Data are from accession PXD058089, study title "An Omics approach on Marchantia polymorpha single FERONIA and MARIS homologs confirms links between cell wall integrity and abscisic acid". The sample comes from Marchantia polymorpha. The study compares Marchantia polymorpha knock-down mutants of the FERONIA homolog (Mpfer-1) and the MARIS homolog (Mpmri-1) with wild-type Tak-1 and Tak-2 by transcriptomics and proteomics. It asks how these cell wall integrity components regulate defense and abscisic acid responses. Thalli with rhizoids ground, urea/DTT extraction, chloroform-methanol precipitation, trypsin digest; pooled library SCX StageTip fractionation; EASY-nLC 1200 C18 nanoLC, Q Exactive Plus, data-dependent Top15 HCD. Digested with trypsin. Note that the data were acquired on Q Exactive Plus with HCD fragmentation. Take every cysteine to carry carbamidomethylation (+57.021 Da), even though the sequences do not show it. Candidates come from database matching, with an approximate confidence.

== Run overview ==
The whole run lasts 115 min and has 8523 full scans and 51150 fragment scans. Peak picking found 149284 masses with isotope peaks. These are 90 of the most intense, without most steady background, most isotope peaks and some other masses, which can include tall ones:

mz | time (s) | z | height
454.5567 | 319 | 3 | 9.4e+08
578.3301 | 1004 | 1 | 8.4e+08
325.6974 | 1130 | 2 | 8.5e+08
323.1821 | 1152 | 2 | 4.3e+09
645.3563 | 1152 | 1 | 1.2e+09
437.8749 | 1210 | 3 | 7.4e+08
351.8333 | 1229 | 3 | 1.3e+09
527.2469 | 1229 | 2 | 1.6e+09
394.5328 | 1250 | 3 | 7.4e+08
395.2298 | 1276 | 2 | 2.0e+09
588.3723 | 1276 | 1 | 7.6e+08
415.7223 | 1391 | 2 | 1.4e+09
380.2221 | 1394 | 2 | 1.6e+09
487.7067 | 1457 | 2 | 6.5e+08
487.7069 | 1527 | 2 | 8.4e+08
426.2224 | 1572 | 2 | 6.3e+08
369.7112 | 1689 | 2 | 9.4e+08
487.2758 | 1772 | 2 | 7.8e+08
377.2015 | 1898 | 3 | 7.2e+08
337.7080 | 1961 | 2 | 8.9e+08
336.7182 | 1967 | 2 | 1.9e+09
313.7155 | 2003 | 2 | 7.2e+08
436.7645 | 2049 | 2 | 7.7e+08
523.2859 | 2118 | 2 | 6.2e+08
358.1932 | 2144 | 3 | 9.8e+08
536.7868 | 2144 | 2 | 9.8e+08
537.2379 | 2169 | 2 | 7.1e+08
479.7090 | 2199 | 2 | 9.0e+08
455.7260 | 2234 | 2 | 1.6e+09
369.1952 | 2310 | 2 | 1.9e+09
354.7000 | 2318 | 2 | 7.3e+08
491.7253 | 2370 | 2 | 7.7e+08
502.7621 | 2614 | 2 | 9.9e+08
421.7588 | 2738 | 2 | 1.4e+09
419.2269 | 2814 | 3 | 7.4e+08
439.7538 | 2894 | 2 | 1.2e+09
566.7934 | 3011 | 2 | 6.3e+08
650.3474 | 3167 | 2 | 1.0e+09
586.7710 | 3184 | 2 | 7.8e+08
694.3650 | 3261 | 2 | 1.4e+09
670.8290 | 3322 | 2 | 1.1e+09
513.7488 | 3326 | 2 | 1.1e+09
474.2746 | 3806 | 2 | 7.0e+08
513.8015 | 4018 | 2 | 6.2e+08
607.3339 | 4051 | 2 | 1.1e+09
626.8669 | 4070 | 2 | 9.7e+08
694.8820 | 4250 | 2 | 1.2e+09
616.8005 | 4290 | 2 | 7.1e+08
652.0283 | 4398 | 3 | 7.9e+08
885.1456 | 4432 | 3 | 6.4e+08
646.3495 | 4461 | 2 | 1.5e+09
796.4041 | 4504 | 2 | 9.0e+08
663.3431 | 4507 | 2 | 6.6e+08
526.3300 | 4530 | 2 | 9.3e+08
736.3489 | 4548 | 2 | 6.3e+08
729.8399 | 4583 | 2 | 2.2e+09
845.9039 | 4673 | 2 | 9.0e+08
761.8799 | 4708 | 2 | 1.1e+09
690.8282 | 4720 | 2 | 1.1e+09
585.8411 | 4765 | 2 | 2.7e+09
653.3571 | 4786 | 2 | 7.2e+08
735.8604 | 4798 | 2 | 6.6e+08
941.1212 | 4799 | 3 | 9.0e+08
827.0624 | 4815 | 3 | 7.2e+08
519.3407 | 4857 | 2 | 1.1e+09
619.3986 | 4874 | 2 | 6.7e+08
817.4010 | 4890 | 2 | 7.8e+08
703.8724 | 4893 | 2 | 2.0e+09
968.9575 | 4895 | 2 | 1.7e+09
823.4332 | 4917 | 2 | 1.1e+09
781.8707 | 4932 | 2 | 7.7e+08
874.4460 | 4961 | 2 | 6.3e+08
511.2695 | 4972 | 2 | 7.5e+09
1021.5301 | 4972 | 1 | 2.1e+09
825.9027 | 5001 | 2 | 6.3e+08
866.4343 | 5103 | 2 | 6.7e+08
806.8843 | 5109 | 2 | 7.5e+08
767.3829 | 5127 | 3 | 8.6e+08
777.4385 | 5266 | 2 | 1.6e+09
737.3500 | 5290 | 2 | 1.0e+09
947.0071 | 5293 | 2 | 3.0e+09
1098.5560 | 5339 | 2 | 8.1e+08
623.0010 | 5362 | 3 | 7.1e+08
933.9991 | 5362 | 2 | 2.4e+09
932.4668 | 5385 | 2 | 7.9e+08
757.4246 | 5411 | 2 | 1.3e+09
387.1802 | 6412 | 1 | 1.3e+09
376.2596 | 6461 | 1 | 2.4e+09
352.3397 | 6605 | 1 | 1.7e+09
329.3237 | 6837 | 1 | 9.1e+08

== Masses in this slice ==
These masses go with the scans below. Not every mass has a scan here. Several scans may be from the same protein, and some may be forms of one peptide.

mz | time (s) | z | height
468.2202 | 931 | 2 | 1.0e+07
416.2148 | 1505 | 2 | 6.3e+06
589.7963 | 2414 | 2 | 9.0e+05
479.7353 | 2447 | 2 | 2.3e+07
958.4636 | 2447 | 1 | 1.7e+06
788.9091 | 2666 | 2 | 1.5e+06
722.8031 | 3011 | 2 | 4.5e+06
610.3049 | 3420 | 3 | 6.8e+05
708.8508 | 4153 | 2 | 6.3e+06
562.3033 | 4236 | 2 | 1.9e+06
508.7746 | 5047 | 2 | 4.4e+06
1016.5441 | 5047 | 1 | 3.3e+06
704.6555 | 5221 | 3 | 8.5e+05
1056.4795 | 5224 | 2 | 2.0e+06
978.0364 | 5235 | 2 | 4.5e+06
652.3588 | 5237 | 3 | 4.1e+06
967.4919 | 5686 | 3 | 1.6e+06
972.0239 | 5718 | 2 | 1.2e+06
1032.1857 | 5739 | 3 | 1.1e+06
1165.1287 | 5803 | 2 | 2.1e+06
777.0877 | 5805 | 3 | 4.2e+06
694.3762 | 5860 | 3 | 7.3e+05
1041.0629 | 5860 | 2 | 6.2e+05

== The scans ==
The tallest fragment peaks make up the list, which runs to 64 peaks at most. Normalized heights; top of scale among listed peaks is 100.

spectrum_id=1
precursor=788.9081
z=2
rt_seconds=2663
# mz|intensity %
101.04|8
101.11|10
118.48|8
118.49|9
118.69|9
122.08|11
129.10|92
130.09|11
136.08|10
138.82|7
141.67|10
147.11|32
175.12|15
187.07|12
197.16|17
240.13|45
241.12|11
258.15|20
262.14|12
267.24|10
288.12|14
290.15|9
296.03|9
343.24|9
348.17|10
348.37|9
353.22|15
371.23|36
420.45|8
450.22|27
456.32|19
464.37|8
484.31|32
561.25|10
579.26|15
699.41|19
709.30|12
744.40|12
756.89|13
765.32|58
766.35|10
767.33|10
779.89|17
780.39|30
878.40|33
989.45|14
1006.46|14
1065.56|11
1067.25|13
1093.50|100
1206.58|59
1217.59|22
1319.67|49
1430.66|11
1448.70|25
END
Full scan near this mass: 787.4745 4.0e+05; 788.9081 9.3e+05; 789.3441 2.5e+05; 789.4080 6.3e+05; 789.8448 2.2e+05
Explained peaks: 147.11 -> y1+ +K, 262.14 -> y2+ +D, 450.22 -> y4+ +ST, 579.26 -> y5+ +E, 765.32 -> y7+ +GE, 878.40 -> y8+ +I, 1006.46 -> y9+ +Q, 1093.50 -> y10+ +S, 1206.58 -> y11+ +I, 1319.67 -> y12+ +I, 1448.70 -> y13+ +E, 258.15 -> b2+ +KE, 371.23 -> b3+ +I, 484.31 -> b4+ +I, 699.41 -> b6+ +SQ, 129.10 -> y1-H2O+, 130.09 -> y1-NH3+, 561.25 -> y5-H2O+, 989.45 -> y9-NH3+, 240.13 -> b2-H2O+, 241.12 -> b2-NH3+, 353.22 -> b3-H2O+, 101.11 -> a1+, 343.24 -> a3+, 456.32 -> a4+, 779.89 -> precursor-H2O++, 780.39 -> precursor-NH3++, 187.07 -> GE internal
Possible sequences:
  KEIISQIGEESTDK, 0.99
Source protein: GDSL esterase/lipase (AXG93_1154s1020, A0A176WR89)

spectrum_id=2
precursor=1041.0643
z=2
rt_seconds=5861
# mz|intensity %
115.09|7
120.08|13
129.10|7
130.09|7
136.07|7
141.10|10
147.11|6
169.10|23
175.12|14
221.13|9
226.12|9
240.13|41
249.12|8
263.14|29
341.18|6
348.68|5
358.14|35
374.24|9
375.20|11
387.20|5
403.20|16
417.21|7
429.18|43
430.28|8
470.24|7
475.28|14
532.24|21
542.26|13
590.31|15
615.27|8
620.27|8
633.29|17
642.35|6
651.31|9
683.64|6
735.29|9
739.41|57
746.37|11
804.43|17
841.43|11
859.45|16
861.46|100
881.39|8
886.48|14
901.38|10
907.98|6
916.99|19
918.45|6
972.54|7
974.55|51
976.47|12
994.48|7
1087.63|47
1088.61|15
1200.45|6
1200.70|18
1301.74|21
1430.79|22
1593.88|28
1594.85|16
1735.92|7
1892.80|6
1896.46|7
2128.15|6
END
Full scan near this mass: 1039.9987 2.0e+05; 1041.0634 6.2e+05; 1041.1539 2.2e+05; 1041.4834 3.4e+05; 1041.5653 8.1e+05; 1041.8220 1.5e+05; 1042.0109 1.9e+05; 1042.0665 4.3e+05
Explained peaks: 147.11 -> y1+ +K, 374.24 -> y3+ +NL, 475.28 -> y4+ +T, 590.31 -> y5+ +D, 804.43 -> y7+ +TI, 861.46 -> y8+ +G, 974.55 -> y9+ +L, 1087.63 -> y10+ +L, 1200.70 -> y11+ +L, 1301.74 -> y12+ +T, 1430.79 -> y13+ +E, 1593.88 -> y14+ +Y, 1735.92 -> y16+ +AA, 916.99 -> y17++ +P, 249.12 -> b2+ +FT, 417.21 -> b4+ +PA, 651.31 -> b6+ +AY, 881.39 -> b8+ +ET, 994.48 -> b9+ +L, 129.10 -> y1-H2O+, 130.09 -> y1-NH3+, 859.45 -> y16-H2O++, 907.98 -> y17-H2O++, 470.24 -> b5-H2O+, 633.29 -> b6-H2O+, 976.47 -> b9-H2O+, 221.13 -> a2+, 141.10 -> PA-CO internal, 169.10 -> PA internal, 240.13 -> PAA internal, 341.18 -> TPAA internal, 403.20 -> PAAY internal, 532.24 -> PAAYE internal, 120.08 -> imm. F, 136.07 -> imm. Y
Possible sequences:
  FTPAAYETLLLGTIDTNLK, 0.99
Source protein: GDSL esterase/lipase (AXG93_1154s1020, A0A176WR89)

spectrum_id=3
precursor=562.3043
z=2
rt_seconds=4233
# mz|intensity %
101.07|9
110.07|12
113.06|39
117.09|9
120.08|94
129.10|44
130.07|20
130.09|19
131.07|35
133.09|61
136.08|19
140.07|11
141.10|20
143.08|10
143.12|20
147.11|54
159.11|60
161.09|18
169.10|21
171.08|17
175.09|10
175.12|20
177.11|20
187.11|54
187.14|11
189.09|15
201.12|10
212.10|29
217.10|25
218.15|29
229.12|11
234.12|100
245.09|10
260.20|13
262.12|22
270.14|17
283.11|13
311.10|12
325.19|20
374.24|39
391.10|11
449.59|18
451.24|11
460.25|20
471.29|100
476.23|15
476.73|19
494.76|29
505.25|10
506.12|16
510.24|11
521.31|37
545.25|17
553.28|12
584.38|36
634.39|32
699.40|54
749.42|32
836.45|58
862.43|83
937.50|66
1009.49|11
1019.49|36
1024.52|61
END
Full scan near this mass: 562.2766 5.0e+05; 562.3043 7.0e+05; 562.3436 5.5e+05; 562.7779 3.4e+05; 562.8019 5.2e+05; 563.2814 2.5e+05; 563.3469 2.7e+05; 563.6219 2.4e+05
Explained peaks: 147.11 -> y1+ +K, 218.15 -> y2+ +A, 374.24 -> y4+ +GV, 521.31 -> y5+ +F, 634.39 -> y6+ +I, 749.42 -> y7+ +D, 836.45 -> y8+ +S, 937.50 -> y9+ +T, 1024.52 -> y10+ +S, 187.11 -> b2+ +VS, 129.10 -> y1-H2O+, 130.09 -> y1-NH3+, 201.12 -> y2-NH3+, 460.25 -> y9-H2O++, 169.10 -> b2-H2O+, 270.14 -> b3-H2O+, 159.11 -> a2+, 120.08 -> imm. F
Possible sequences:
  VSTSDIFGVAK, 0.99
Source protein: protein-histidine N-methyltransferase (AXG93_4689s1390, A0A176WMY3)

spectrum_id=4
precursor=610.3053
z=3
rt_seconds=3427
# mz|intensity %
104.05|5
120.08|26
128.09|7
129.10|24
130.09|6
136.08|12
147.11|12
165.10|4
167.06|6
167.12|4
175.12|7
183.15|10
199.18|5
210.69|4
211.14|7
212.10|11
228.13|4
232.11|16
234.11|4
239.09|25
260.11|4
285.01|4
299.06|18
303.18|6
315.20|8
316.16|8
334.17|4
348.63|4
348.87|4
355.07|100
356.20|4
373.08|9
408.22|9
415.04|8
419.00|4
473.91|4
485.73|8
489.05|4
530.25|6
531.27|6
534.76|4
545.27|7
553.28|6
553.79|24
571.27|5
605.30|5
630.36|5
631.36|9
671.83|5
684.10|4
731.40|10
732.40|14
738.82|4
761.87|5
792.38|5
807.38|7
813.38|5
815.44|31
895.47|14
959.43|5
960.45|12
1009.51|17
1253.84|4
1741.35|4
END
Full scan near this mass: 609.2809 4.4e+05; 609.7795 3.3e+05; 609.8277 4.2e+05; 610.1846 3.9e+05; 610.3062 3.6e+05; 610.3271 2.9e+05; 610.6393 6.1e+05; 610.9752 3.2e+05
Explained peaks: no ion series assigned
Possible sequences: no peptide assigned

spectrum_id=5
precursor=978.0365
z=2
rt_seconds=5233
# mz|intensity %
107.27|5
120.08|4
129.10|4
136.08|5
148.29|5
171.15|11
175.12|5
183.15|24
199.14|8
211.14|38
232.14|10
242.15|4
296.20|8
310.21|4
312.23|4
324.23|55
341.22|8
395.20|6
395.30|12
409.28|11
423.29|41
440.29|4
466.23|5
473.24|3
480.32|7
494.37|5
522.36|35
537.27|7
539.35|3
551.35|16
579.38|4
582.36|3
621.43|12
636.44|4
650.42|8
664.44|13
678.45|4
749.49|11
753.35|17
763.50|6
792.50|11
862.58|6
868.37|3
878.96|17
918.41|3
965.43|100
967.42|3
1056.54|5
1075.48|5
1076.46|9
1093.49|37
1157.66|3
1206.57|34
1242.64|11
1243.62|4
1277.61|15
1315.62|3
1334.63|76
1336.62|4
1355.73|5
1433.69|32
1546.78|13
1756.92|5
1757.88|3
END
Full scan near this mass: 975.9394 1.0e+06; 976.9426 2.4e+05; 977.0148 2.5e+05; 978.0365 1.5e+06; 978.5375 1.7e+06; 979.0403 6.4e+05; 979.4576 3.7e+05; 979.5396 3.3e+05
Explained peaks: 175.12 -> y1+ +R, 232.14 -> y2+ +G, 395.20 -> y3+ +Y, 466.23 -> y4+ +A, 537.27 -> y5+ +A, 753.35 -> y7+ +SE, 868.37 -> y8+ +D, 965.43 -> y9+ +P, 1093.49 -> y10+ +Q, 1206.57 -> y11+ +L, 1277.61 -> y12+ +A, 1334.63 -> y13+ +G, 1433.69 -> y14+ +V, 1546.78 -> y15+ +L, 1756.92 -> y17+ +PI, 878.96 -> y17++, 199.14 -> b2+ +VV, 296.20 -> b3+ +P, 409.28 -> b4+ +I, 522.36 -> b5+ +L, 621.43 -> b6+ +V, 678.45 -> b7+ +G, 749.49 -> b8+ +A, 862.58 -> b9+ +L, 1075.48 -> y10-H2O+, 1076.46 -> y10-NH3+, 171.15 -> a2+, 494.37 -> a5+, 183.15 -> PI-CO internal, 211.14 -> PI internal, 242.15 -> LQ internal, 310.21 -> VPI internal, 324.23 -> PIL internal, 341.22 -> LVGA internal, 423.29 -> VPIL internal, 480.32 -> PILVG internal, 551.35 -> PILVGA internal, 136.08 -> imm. Y
Possible sequences:
  VVPILVGALQPDSEAAYGR, 0.99
Source protein: Protein MEMO1 (Mp_1g23300, A0AAF6ATE8)

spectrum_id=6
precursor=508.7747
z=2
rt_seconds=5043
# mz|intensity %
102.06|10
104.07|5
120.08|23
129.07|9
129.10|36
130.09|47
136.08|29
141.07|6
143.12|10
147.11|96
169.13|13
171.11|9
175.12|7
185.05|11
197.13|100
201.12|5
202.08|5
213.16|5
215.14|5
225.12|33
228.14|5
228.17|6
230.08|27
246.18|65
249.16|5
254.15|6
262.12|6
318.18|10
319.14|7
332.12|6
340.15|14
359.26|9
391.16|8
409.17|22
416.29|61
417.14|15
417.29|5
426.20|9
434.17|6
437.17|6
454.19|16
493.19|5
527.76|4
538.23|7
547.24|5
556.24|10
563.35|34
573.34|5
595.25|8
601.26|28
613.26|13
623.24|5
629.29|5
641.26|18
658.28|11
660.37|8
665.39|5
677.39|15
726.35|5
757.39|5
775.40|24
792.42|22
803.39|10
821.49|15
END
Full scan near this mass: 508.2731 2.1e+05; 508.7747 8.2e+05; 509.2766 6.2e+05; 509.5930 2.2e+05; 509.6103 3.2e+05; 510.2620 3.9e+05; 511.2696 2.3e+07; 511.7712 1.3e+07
Explained peaks: 147.11 -> y1+ +K, 246.18 -> y2+ +V, 359.26 -> y3+ +I, 416.29 -> y4+ +G, 563.35 -> y5+ +F, 677.39 -> y6+ +N, 792.42 -> y7+ +D, 225.12 -> b2+ +(pyro)-QL, 340.15 -> b3+ +D, 454.19 -> b4+ +N, 601.26 -> b5+ +F, 658.28 -> b6+ +G, 129.10 -> y1-H2O+, 130.09 -> y1-NH3+, 228.17 -> y2-H2O+, 660.37 -> y6-NH3+, 775.40 -> y7-NH3+, 437.17 -> b4-NH3+, 641.26 -> b6-NH3+, 197.13 -> a2+, 426.20 -> a4+, 143.12 -> GI-CO internal, 171.11 -> GI internal, 202.08 -> DN-CO internal, 213.16 -> IV internal, 230.08 -> DN internal, 262.12 -> NF internal, 318.18 -> FGI internal, 319.14 -> NFG internal, 434.17 -> DNFG internal, 120.08 -> imm. F
Possible sequences:
  (pyro)-QLDNFGIVK, 0.99
Source protein: GDSL esterase/lipase (AXG93_1154s1020, A0A176WR89)

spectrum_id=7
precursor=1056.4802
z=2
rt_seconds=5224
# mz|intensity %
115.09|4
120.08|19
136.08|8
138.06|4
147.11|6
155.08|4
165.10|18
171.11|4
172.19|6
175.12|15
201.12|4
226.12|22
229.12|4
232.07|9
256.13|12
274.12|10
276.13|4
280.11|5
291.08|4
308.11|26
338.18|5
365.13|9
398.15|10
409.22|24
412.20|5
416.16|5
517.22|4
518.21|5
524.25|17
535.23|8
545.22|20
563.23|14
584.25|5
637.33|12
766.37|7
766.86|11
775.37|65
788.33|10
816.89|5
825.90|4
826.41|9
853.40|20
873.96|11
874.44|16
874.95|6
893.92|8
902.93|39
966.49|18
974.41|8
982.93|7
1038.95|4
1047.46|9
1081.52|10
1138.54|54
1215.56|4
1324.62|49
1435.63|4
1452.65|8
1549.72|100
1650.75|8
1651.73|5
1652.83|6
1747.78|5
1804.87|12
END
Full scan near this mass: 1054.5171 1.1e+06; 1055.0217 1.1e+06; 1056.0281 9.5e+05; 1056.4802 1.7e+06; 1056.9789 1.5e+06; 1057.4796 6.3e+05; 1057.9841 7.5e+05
Explained peaks: 175.12 -> y1+ +R, 338.18 -> y2+ +Y, 409.22 -> y3+ +A, 524.25 -> y4+ +D, 637.33 -> y5+ +I, 766.37 -> y6+ +E, 853.40 -> y7+ +S, 966.49 -> y8+ +L, 1081.52 -> y9+ +D, 1138.54 -> y10+ +G, 1324.62 -> y11+ +W, 1452.65 -> y12+ +Q, 1549.72 -> y13+ +P, 775.37 -> y13++, 1650.75 -> y14+ +T, 902.93 -> y16++ +GP, 982.93 -> y17++ +C, 308.11 -> b2+ +FC, 365.13 -> b3+ +G, 563.23 -> b5+ +PT, 788.33 -> b7+ +PQ, 974.41 -> b8+ +W, 1435.63 -> y12-NH3+, 766.86 -> y13-NH3++, 816.89 -> y14-H2O++, 893.92 -> y16-H2O++, 545.22 -> b5-H2O+, 280.11 -> a2+, 535.23 -> a5+, 1047.46 -> precursor-H2O++, 155.08 -> GP internal, 201.12 -> LS internal, 226.12 -> PQ internal, 229.12 -> DL internal, 256.13 -> GPT internal, 412.20 -> PQW internal, 416.16 -> CGPT internal, 584.25 -> PQWGD internal, 120.08 -> imm. F, 136.08 -> imm. Y
Possible sequences:
  FCGPTPQWGDLSEIDAYR, 0.99
Source protein: C-type lectin domain-containing protein (Mp_3g13610, A0AAF6B0G3)

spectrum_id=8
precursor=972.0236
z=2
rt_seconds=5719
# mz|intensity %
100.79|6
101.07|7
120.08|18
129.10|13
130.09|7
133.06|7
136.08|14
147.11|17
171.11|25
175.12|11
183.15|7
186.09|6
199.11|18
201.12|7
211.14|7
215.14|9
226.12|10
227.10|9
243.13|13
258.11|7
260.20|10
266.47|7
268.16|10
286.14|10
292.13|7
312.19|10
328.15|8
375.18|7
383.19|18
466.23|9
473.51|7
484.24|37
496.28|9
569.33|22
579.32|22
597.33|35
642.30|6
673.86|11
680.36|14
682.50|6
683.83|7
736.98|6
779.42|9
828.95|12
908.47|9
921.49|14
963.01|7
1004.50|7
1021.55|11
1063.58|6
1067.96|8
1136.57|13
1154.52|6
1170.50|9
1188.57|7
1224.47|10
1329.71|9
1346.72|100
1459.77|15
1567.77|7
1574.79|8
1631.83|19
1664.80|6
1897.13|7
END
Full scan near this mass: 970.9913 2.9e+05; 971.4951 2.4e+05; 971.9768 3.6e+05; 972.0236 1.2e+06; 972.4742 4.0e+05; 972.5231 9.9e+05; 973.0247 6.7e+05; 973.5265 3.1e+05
Explained peaks: 147.11 -> y1+ +K, 260.20 -> y2+ +L, 680.36 -> y5+ +YQE, 779.42 -> y6+ +V, 908.47 -> y7+ +E, 1021.55 -> y8+ +L, 1136.57 -> y9+ +D, 1346.72 -> y11+ +PI, 673.86 -> y11++, 1459.77 -> y12+ +L, 1631.83 -> y14+ +GD, 921.49 -> y16++ +PL, 199.11 -> b2+ +TP, 312.19 -> b3+ +L, 484.24 -> b5+ +GD, 597.33 -> b6+ +L, 129.10 -> y1-H2O+, 130.09 -> y1-NH3+, 1329.71 -> y11-NH3+, 466.23 -> b5-H2O+, 579.32 -> b6-H2O+, 171.11 -> a2+, 569.33 -> a6+, 963.01 -> precursor-H2O++, 183.15 -> PL-CO internal, 211.14 -> PL internal, 215.14 -> LE-CO internal, 243.13 -> LE internal, 258.11 -> QE internal, 268.16 -> PLG internal, 286.14 -> LGD internal, 292.13 -> YQ internal, 383.19 -> PLGD internal, 101.07 -> imm. Q, 136.08 -> imm. Y
Possible sequences:
  TPLGDLPIDLEVYQELK, 0.99
Source protein: Protein MEMO1 (Mp_1g23300, A0AAF6ATE8)

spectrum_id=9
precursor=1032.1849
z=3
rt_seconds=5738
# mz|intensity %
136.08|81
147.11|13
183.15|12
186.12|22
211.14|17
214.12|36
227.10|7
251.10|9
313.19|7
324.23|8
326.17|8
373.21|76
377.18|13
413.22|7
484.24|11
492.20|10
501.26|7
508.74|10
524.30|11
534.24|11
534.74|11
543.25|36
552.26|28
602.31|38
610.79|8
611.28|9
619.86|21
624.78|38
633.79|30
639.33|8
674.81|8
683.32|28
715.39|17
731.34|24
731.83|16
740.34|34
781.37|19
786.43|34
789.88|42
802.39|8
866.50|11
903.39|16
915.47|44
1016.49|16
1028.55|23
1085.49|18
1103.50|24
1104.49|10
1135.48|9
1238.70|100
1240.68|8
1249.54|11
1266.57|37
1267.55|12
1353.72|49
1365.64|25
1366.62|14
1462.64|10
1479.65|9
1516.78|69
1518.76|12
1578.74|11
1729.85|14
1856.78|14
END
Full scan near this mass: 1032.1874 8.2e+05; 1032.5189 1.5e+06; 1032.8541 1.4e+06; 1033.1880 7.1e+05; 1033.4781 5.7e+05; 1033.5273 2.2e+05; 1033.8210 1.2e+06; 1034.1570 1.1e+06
Explained peaks: 147.11 -> y1+ +K, 373.21 -> y3+ +PE, 501.26 -> y4+ +Q, 602.31 -> y5+ +T, 715.39 -> y6+ +I, 786.43 -> y7+ +A, 915.47 -> y8+ +E, 1028.55 -> y9+ +L, 1238.70 -> y11+ +PL, 1353.72 -> y12+ +D, 1516.78 -> y13+ +Y, 413.22 -> b3+ +QQR, 903.39 -> b7+, 508.74 -> b8++ +L, 1103.50 -> b9+ +S, 552.26 -> b9++, 1266.57 -> b10+ +Y, 633.79 -> b10++, 1365.64 -> b11+ +V, 683.32 -> b11++, 740.34 -> b12++ +N, 1578.74 -> b13+ +V, 789.88 -> b13++, 484.24 -> y4-NH3+, 1085.49 -> b9-H2O+, 543.25 -> b9-H2O++, 1249.54 -> b10-NH3+, 624.78 -> b10-H2O++, 674.81 -> b11-NH3++, 1462.64 -> b12-NH3+, 731.34 -> b12-H2O++, 731.83 -> b12-NH3++, 781.37 -> b13-NH3++, 183.15 -> PL-CO internal, 186.12 -> VN-CO internal, 211.14 -> PL internal, 214.12 -> VN internal, 227.10 -> PE internal, 251.10 -> SY internal, 313.19 -> VNV internal, 324.23 -> PLL internal, 326.17 -> DPL internal, 377.18 -> YVN internal, 492.20 -> NVYD internal, 524.30 -> PLLEA internal, 136.08 -> imm. Y
Possible sequences:
  QQRPDYDLSYVNVYDPLLEAITQPEK, 0.99
Source protein: GDSL esterase/lipase (AXG93_1154s1020, A0A176WR89)

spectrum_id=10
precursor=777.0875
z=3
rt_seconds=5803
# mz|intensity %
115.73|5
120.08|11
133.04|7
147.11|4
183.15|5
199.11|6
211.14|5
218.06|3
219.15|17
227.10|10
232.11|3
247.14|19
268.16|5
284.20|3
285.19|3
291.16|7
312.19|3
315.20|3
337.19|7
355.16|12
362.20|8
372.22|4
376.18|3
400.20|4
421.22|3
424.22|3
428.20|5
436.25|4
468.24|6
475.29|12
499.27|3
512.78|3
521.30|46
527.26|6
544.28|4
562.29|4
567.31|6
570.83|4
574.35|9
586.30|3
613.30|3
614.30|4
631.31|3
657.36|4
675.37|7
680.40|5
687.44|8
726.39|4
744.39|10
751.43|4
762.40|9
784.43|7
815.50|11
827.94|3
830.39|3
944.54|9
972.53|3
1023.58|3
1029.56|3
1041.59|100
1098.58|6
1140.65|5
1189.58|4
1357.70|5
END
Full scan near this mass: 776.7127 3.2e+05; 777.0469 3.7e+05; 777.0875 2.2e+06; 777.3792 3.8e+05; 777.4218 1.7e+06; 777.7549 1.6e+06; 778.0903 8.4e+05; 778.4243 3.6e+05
Explained peaks: 147.11 -> y1+ +K, 291.16 -> y3+ +GS, 362.20 -> y4+ +A, 574.35 -> y6+ +VL, 687.44 -> y7+ +L, 815.50 -> y8+ +Q, 944.54 -> y9+ +E, 1041.59 -> y10+ +P, 521.30 -> y10++, 1140.65 -> y11+ +V, 570.83 -> y11++, 1357.70 -> y13+ +GC, 784.43 -> y15++ +PL, 827.94 -> y16++ +S, 247.14 -> b2+ +VF, 562.29 -> b5+ +IDS, 675.37 -> b6+ +L, 762.40 -> b7+ +S, 972.53 -> b9+ +PL, 1029.56 -> b10+ +G, 1189.58 -> b11+ +C, 1023.58 -> y10-H2O+, 512.78 -> y10-NH3++, 544.28 -> b5-H2O+, 657.36 -> b6-H2O+, 744.39 -> b7-H2O+, 219.15 -> a2+, 183.15 -> PL-CO internal, 199.11 -> PE-CO internal, 211.14 -> PL internal, 218.06 -> GC internal, 227.10 -> PE internal, 268.16 -> PLG internal, 284.20 -> VLA internal, 355.16 -> PEQ internal, 376.18 -> FID internal, 428.20 -> PLGC internal, 468.24 -> PEQL internal, 527.26 -> PLGCV internal, 567.31 -> PEQLV internal, 680.40 -> PEQLVL internal, 120.08 -> imm. F, 133.04 -> imm. C(cam)
Possible sequences:
  VFIDSLSPLGCVPEQLVLAGSK, 0.99
Source protein: GDSL esterase/lipase (AXG93_1154s1020, A0A176WR89)

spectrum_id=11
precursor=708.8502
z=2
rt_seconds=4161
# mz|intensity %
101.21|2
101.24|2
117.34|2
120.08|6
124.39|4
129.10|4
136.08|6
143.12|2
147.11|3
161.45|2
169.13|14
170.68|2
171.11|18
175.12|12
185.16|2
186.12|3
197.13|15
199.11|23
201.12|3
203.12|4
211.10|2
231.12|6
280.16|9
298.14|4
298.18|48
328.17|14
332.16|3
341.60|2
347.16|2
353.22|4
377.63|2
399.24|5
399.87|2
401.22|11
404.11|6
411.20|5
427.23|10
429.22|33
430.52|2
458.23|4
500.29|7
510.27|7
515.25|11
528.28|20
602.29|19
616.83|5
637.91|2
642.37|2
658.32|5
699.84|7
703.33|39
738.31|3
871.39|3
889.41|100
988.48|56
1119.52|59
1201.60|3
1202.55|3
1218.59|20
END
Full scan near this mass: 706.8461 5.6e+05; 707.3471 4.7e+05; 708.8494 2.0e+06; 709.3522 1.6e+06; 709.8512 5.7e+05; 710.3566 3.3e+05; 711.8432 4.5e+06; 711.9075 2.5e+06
Explained peaks: 175.12 -> y1+ +R, 458.23 -> y4+ +GPE, 515.25 -> y5+ +G, 602.29 -> y6+ +S, 703.33 -> y7+ +T, 889.41 -> y8+ +W, 988.48 -> y9+ +V, 1119.52 -> y10+ +M, 1218.59 -> y11+ +V, 658.32 -> y12++ +P, 199.11 -> b2+ +TP, 298.18 -> b3+ +V, 429.22 -> b4+ +M, 528.28 -> b5+ +V, 280.16 -> b3-H2O+, 411.20 -> b4-H2O+, 510.27 -> b5-H2O+, 171.11 -> a2+, 401.22 -> a4+, 500.29 -> a5+, 169.13 -> PV-CO internal, 197.13 -> PV internal, 203.12 -> VM-CO internal, 231.12 -> VM internal, 328.17 -> PVM internal, 427.23 -> PVMV internal
Possible sequences:
  TPVMVWTSGGPER, 0.99
Source protein: C-type lectin domain-containing protein (Mp_3g13610, A0AAF6B0G3)

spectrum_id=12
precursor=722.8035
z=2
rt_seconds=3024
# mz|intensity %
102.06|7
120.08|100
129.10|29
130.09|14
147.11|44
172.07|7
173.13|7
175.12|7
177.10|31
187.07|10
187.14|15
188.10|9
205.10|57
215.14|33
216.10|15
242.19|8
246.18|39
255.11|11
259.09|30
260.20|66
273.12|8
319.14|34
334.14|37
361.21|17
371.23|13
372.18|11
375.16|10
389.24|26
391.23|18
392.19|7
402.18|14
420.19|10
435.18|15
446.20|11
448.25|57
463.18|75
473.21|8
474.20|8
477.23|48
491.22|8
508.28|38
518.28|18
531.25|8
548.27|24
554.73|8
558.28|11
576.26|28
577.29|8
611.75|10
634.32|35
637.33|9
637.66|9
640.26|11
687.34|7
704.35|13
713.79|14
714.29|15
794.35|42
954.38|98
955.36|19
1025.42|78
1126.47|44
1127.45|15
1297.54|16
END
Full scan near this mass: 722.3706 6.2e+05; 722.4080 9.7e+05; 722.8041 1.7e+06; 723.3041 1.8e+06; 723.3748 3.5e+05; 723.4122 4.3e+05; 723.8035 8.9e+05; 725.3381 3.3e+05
Explained peaks: 147.11 -> y1+ +K, 391.23 -> y3+ +PF, 448.25 -> y4+ +G, 577.29 -> y5+ +E, 634.32 -> y6+ +G, 794.35 -> y7+ +C, 954.38 -> y8+ +C, 1025.42 -> y9+ +A, 1126.47 -> y10+ +T, 205.10 -> b2+ +FG, 319.14 -> b3+ +N, 420.19 -> b4+ +T, 491.22 -> b5+ +A, 129.10 -> y1-H2O+, 130.09 -> y1-NH3+, 554.73 -> y10-H2O++, 611.75 -> y11-H2O++, 640.26 -> y12-H2O++, 402.18 -> b4-H2O+, 473.21 -> b5-H2O+, 474.20 -> b5-NH3+, 177.10 -> a2+, 392.19 -> a4+, 713.79 -> precursor-H2O++, 714.29 -> precursor-NH3++, 172.07 -> GN internal, 187.07 -> GE internal, 188.10 -> NT-CO internal, 216.10 -> NT internal, 255.11 -> GNT-H2O internal, 273.12 -> GNT internal, 102.06 -> imm. E, 120.08 -> imm. F
Possible sequences:
  FGNTACCGEGPFK, 0.99
Source protein: GDSL esterase/lipase (AXG93_1154s1020, A0A176WR89)

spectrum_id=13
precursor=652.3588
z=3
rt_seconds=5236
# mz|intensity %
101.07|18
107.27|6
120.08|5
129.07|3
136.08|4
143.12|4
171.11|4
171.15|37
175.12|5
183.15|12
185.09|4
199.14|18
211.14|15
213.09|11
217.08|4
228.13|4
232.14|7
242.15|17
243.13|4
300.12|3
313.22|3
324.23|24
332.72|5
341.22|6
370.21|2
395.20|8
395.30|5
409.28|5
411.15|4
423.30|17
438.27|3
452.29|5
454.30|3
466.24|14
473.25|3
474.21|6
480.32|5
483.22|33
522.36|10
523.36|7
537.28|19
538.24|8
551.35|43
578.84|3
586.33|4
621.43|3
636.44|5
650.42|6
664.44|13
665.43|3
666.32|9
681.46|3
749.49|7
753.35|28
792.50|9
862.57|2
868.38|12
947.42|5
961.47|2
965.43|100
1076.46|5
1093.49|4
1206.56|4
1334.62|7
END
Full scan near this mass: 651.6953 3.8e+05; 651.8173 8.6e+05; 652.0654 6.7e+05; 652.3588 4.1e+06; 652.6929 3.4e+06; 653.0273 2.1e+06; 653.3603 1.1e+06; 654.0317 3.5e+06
Same neutral mass as scan 5, in a different charge state and at about the same time. Shared peaks include that scan's y4+, y5+, y7+, y8+, y9+, y10+, y11+ and y13+.
Explained peaks: 175.12 -> y1+ +R, 232.14 -> y2+ +G, 395.20 -> y3+ +Y, 466.24 -> y4+ +A, 537.28 -> y5+ +A, 666.32 -> y6+ +E, 753.35 -> y7+ +S, 868.38 -> y8+ +D, 965.43 -> y9+ +P, 483.22 -> y9++, 1093.49 -> y10+ +Q, 1206.56 -> y11+ +L, 1334.62 -> y13+ +GA, 199.14 -> b2+ +VV, 409.28 -> b4+ +PI, 522.36 -> b5+ +L, 621.43 -> b6+ +V, 749.49 -> b8+ +GA, 862.57 -> b9+ +L, 947.42 -> y9-H2O+, 474.21 -> y9-H2O++, 1076.46 -> y10-NH3+, 171.15 -> a2+, 129.07 -> GA internal, 183.15 -> PI-CO internal, 185.09 -> PD-CO internal, 211.14 -> PI internal, 213.09 -> PD internal, 217.08 -> SE internal, 228.13 -> VGA internal, 242.15 -> LQ internal, 300.12 -> PDS internal, 324.23 -> PIL internal, 341.22 -> LVGA internal, 370.21 -> GALQ internal, 423.30 -> VPIL internal, 480.32 -> PILVG internal, 551.35 -> PILVGA internal, 101.07 -> imm. Q, 136.08 -> imm. Y
Possible sequences:
  VVPILVGALQPDSEAAYGR, 0.99
Source protein: Protein MEMO1 (Mp_1g23300, A0AAF6ATE8)

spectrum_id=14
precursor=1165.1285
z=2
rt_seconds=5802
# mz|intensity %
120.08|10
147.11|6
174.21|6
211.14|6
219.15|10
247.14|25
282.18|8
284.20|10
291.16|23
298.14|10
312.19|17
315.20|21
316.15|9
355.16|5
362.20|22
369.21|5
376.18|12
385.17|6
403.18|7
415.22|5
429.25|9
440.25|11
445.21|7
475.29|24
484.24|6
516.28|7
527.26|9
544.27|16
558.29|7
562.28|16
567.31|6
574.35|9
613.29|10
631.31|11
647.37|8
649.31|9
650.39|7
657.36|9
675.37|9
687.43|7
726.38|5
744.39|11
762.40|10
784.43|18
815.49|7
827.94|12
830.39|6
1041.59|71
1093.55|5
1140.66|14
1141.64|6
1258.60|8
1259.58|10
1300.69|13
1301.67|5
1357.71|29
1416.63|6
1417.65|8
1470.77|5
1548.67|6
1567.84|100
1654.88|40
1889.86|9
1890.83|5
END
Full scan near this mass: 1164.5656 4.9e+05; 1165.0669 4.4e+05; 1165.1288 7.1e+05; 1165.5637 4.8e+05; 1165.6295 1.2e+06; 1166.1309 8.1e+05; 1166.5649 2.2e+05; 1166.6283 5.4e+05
Same neutral mass as scan 10, at another charge and at about the same time. Recurring here: that scan's y6+, y7+, y8+, y10+, y11+, y13+, y15++ and y16++.
Explained peaks: 147.11 -> y1+ +K, 291.16 -> y3+ +GS, 362.20 -> y4+ +A, 574.35 -> y6+ +VL, 687.43 -> y7+ +L, 815.49 -> y8+ +Q, 1041.59 -> y10+ +PE, 1140.66 -> y11+ +V, 1300.69 -> y12+ +C, 1357.71 -> y13+ +G, 1567.84 -> y15+ +PL, 784.43 -> y15++, 1654.88 -> y16+ +S, 827.94 -> y16++, 247.14 -> b2+ +VF, 562.28 -> b5+ +IDS, 675.37 -> b6+ +L, 762.40 -> b7+ +S, 544.27 -> b5-H2O+, 657.36 -> b6-H2O+, 744.39 -> b7-H2O+, 219.15 -> a2+, 647.37 -> a6+, 211.14 -> PL internal, 284.20 -> VLA internal, 298.14 -> IDS-H2O internal, 316.15 -> IDS internal, 355.16 -> PEQ internal, 376.18 -> FID internal, 403.18 -> DSLS internal, 527.26 -> PLGCV internal, 567.31 -> PEQLV internal, 120.08 -> imm. F
Possible sequences:
  VFIDSLSPLGCVPEQLVLAGSK, 0.99
Source protein: GDSL esterase/lipase (AXG93_1154s1020, A0A176WR89)

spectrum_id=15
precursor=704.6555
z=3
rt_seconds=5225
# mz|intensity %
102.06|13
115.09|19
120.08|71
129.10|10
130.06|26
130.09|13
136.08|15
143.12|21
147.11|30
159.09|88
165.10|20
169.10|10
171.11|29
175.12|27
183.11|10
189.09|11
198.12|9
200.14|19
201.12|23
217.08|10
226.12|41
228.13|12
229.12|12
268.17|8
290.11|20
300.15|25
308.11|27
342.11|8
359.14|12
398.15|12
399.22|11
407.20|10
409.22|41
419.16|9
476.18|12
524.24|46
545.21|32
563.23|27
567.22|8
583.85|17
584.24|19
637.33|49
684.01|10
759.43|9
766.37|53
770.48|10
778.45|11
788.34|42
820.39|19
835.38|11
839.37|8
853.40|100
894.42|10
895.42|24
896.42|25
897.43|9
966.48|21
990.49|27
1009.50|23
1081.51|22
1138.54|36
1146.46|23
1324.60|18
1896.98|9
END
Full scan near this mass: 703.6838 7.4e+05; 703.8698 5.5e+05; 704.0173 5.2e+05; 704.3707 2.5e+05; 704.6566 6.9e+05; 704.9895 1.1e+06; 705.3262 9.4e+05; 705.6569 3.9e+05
The same neutral mass as scan 7, in a different charge state and at about the same time. Recurring here: that scan's y3+, y4+, y5+, y6+, y7+, y8+, y9+ and y10+.
Explained peaks: 175.12 -> y1+ +R, 409.22 -> y3+ +AY, 524.24 -> y4+ +D, 637.33 -> y5+ +I, 766.37 -> y6+ +E, 853.40 -> y7+ +S, 966.48 -> y8+ +L, 1081.51 -> y9+ +D, 1138.54 -> y10+ +G, 308.11 -> b2+ +FC, 563.23 -> b5+ +GPT, 788.34 -> b7+ +PQ, 1146.46 -> b10+ +WGD, 835.38 -> y7-H2O+, 894.42 -> y16-NH3++, 545.21 -> b5-H2O+, 183.11 -> LS-H2O internal, 189.09 -> SE-CO internal, 198.12 -> PQ-CO internal, 201.12 -> LS internal, 217.08 -> SE internal, 226.12 -> PQ internal, 229.12 -> DL internal, 300.15 -> IDA internal, 359.14 -> WGD internal, 584.24 -> PQWGD internal, 102.06 -> imm. E, 120.08 -> imm. F, 136.08 -> imm. Y, 159.09 -> imm. W
Possible sequences:
  FCGPTPQWGDLSEIDAYR, 0.99
Source protein: C-type lectin domain-containing protein (Mp_3g13610, A0AAF6B0G3)

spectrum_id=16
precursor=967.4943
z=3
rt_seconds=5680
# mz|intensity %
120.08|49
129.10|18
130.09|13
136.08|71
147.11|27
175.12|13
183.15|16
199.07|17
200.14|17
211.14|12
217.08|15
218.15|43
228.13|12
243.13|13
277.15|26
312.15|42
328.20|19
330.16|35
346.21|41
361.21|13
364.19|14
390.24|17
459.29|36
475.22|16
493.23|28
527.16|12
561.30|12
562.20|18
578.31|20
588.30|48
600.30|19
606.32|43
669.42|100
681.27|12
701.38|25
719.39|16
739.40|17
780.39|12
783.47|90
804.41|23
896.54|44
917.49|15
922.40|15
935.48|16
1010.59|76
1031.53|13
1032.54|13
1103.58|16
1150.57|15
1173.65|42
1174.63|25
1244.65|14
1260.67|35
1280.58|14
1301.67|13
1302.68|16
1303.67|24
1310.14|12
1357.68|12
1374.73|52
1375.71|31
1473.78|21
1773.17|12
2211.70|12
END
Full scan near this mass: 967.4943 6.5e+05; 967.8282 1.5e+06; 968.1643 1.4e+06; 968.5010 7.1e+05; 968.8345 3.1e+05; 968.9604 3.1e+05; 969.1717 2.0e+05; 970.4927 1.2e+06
Explained peaks: 147.11 -> y1+ +K, 218.15 -> y2+ +A, 346.21 -> y3+ +Q, 459.29 -> y4+ +L, 669.42 -> y6+ +PI, 783.47 -> y7+ +N, 896.54 -> y8+ +L, 1010.59 -> y9+ +N, 1173.65 -> y10+ +Y, 1260.67 -> y11+ +S, 1374.73 -> y12+ +N, 217.08 -> b2+ +ES, 330.16 -> b3+ +I, 493.23 -> b4+ +Y, 606.32 -> b5+ +L, 719.39 -> b6+ +I, 1280.58 -> b12+, 129.10 -> y1-H2O+, 130.09 -> y1-NH3+, 200.14 -> y2-H2O+, 328.20 -> y3-H2O+, 199.07 -> b2-H2O+, 312.15 -> b3-H2O+, 475.22 -> b4-H2O+, 588.30 -> b5-H2O+, 701.38 -> b6-H2O+, 578.31 -> a5+, 183.15 -> PI-CO internal, 211.14 -> PI internal, 228.13 -> NL internal, 277.15 -> IY internal, 364.19 -> SIY internal, 390.24 -> IYL internal, 120.08 -> imm. F, 136.08 -> imm. Y
Possible sequences:
  ESIYLISTGSNDFVNSYNLNPILQAK, 0.99
Source protein: GDSL esterase/lipase (AXG93_1154s1020, A0A176WR89)

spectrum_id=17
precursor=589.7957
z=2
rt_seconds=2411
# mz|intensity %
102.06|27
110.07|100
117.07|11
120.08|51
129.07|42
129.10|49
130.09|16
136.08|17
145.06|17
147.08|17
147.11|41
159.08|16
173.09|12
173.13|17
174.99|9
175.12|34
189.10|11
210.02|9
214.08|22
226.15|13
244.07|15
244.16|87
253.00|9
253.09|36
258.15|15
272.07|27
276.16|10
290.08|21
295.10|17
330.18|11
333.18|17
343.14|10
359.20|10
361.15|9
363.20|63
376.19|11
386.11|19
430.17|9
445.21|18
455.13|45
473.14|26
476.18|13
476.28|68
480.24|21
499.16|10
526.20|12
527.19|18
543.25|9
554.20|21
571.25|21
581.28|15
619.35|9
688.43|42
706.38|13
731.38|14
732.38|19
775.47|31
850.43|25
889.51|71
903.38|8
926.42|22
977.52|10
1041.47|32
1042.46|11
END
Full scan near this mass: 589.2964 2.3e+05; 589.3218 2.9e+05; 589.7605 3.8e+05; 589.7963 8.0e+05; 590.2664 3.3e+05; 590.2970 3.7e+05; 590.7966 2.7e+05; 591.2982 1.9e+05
Explained peaks: 175.12 -> y1+ +R, 363.20 -> y3+ +ST, 476.28 -> y4+ +I, 688.43 -> y6+ +VI, 775.47 -> y7+ +S, 889.51 -> y8+ +N, 290.08 -> b2+ +EC, 272.07 -> b2-H2O+, 386.11 -> b3-H2O+, 473.14 -> b4-H2O+, 102.06 -> a1+, 581.28 -> precursor-NH3++
Possible sequences:
  ECNSVIISTR, 0.99
Source protein: C-type lectin domain-containing protein (Mp_3g13610, A0AAF6B0G3)

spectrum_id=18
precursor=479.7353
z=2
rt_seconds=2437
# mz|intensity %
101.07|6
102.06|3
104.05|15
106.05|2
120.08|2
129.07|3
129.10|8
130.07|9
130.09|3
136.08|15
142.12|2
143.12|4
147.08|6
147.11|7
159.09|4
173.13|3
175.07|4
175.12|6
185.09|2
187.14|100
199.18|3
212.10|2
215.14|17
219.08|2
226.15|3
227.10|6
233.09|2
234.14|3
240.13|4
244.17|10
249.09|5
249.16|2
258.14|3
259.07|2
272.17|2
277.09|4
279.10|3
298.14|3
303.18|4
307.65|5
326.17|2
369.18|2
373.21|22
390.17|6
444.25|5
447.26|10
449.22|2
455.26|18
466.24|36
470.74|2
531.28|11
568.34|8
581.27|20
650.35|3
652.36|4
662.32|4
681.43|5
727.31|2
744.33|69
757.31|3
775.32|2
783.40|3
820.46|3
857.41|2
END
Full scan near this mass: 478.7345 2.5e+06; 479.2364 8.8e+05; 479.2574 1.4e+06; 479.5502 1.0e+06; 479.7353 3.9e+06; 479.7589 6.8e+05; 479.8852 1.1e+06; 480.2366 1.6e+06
Explained peaks: 175.12 -> y1+ +R, 303.18 -> y3+ +GA, 466.24 -> y4+ +Y, 581.27 -> y5+ +D, 744.33 -> y6+ +Y, 857.41 -> y7+ +L, 215.14 -> b2+ +TL, 449.22 -> y4-NH3+, 727.31 -> y6-NH3+, 187.14 -> a2+, 101.07 -> GA-CO internal, 129.07 -> GA internal, 279.10 -> YD internal, 136.08 -> imm. Y
Possible sequences:
  TLYDYGAR, 0.99
Source protein: GDSL esterase/lipase (AXG93_1154s1020, A0A176WR89)

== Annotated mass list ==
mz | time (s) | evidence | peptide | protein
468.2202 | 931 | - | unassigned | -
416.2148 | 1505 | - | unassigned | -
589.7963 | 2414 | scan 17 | ECNSVIISTR | C-type lectin domain-containing protein (A0AAF6B0G3)
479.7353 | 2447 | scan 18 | TLYDYGAR | GDSL esterase/lipase (A0A176WR89)
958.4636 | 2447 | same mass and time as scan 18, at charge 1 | TLYDYGAR | GDSL esterase/lipase (A0A176WR89)
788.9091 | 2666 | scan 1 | KEIISQIGEESTDK | GDSL esterase/lipase (A0A176WR89)
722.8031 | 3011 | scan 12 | FGNTACCGEGPFK | GDSL esterase/lipase (A0A176WR89)
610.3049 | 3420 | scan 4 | unassigned | -
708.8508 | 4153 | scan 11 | TPVMVWTSGGPER | C-type lectin domain-containing protein (A0AAF6B0G3)
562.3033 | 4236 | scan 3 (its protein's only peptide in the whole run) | VSTSDIFGVAK | protein-histidine N-methyltransferase (A0A176WMY3) (rests on one peptide)
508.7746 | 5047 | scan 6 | (pyro)-QLDNFGIVK | GDSL esterase/lipase (A0A176WR89)
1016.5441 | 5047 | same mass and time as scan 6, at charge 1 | (pyro)-QLDNFGIVK | GDSL esterase/lipase (A0A176WR89)
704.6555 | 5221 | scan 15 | FCGPTPQWGDLSEIDAYR | C-type lectin domain-containing protein (A0AAF6B0G3)
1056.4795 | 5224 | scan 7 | FCGPTPQWGDLSEIDAYR | C-type lectin domain-containing protein (A0AAF6B0G3)
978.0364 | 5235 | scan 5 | VVPILVGALQPDSEAAYGR | Protein MEMO1 (A0AAF6ATE8)
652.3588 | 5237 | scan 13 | VVPILVGALQPDSEAAYGR | Protein MEMO1 (A0AAF6ATE8)
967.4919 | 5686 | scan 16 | ESIYLISTGSNDFVNSYNLNPILQAK | GDSL esterase/lipase (A0A176WR89)
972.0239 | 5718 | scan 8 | TPLGDLPIDLEVYQELK | Protein MEMO1 (A0AAF6ATE8)
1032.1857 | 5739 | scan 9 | QQRPDYDLSYVNVYDPLLEAITQPEK | GDSL esterase/lipase (A0A176WR89)
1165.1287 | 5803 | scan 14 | VFIDSLSPLGCVPEQLVLAGSK | GDSL esterase/lipase (A0A176WR89)
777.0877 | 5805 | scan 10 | VFIDSLSPLGCVPEQLVLAGSK | GDSL esterase/lipase (A0A176WR89)
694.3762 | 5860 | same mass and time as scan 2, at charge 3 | FTPAAYETLLLGTIDTNLK | GDSL esterase/lipase (A0A176WR89)
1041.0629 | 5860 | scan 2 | FTPAAYETLLLGTIDTNLK | GDSL esterase/lipase (A0A176WR89)

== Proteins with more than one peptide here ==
- Scans 1, 2, 6, 9, 10, 12, 14, 16 and 18: 8 peptides of GDSL esterase/lipase (AXG93_1154s1020, A0A176WR89). These scans cover residues 135-157, 161-213, 215-236, 264-289 and 294-306 of its 365 residues.
- Scans 5, 8 and 13: 2 peptides of Protein MEMO1 (Mp_1g23300, A0AAF6ATE8). These scans cover residues 94-110 and 147-165 of its 290 residues.
- Scans 7, 11, 15 and 17: 3 peptides of C-type lectin domain-containing protein (Mp_3g13610, A0AAF6B0G3). These scans cover residues 85-112 and 133-145 of its 205 residues.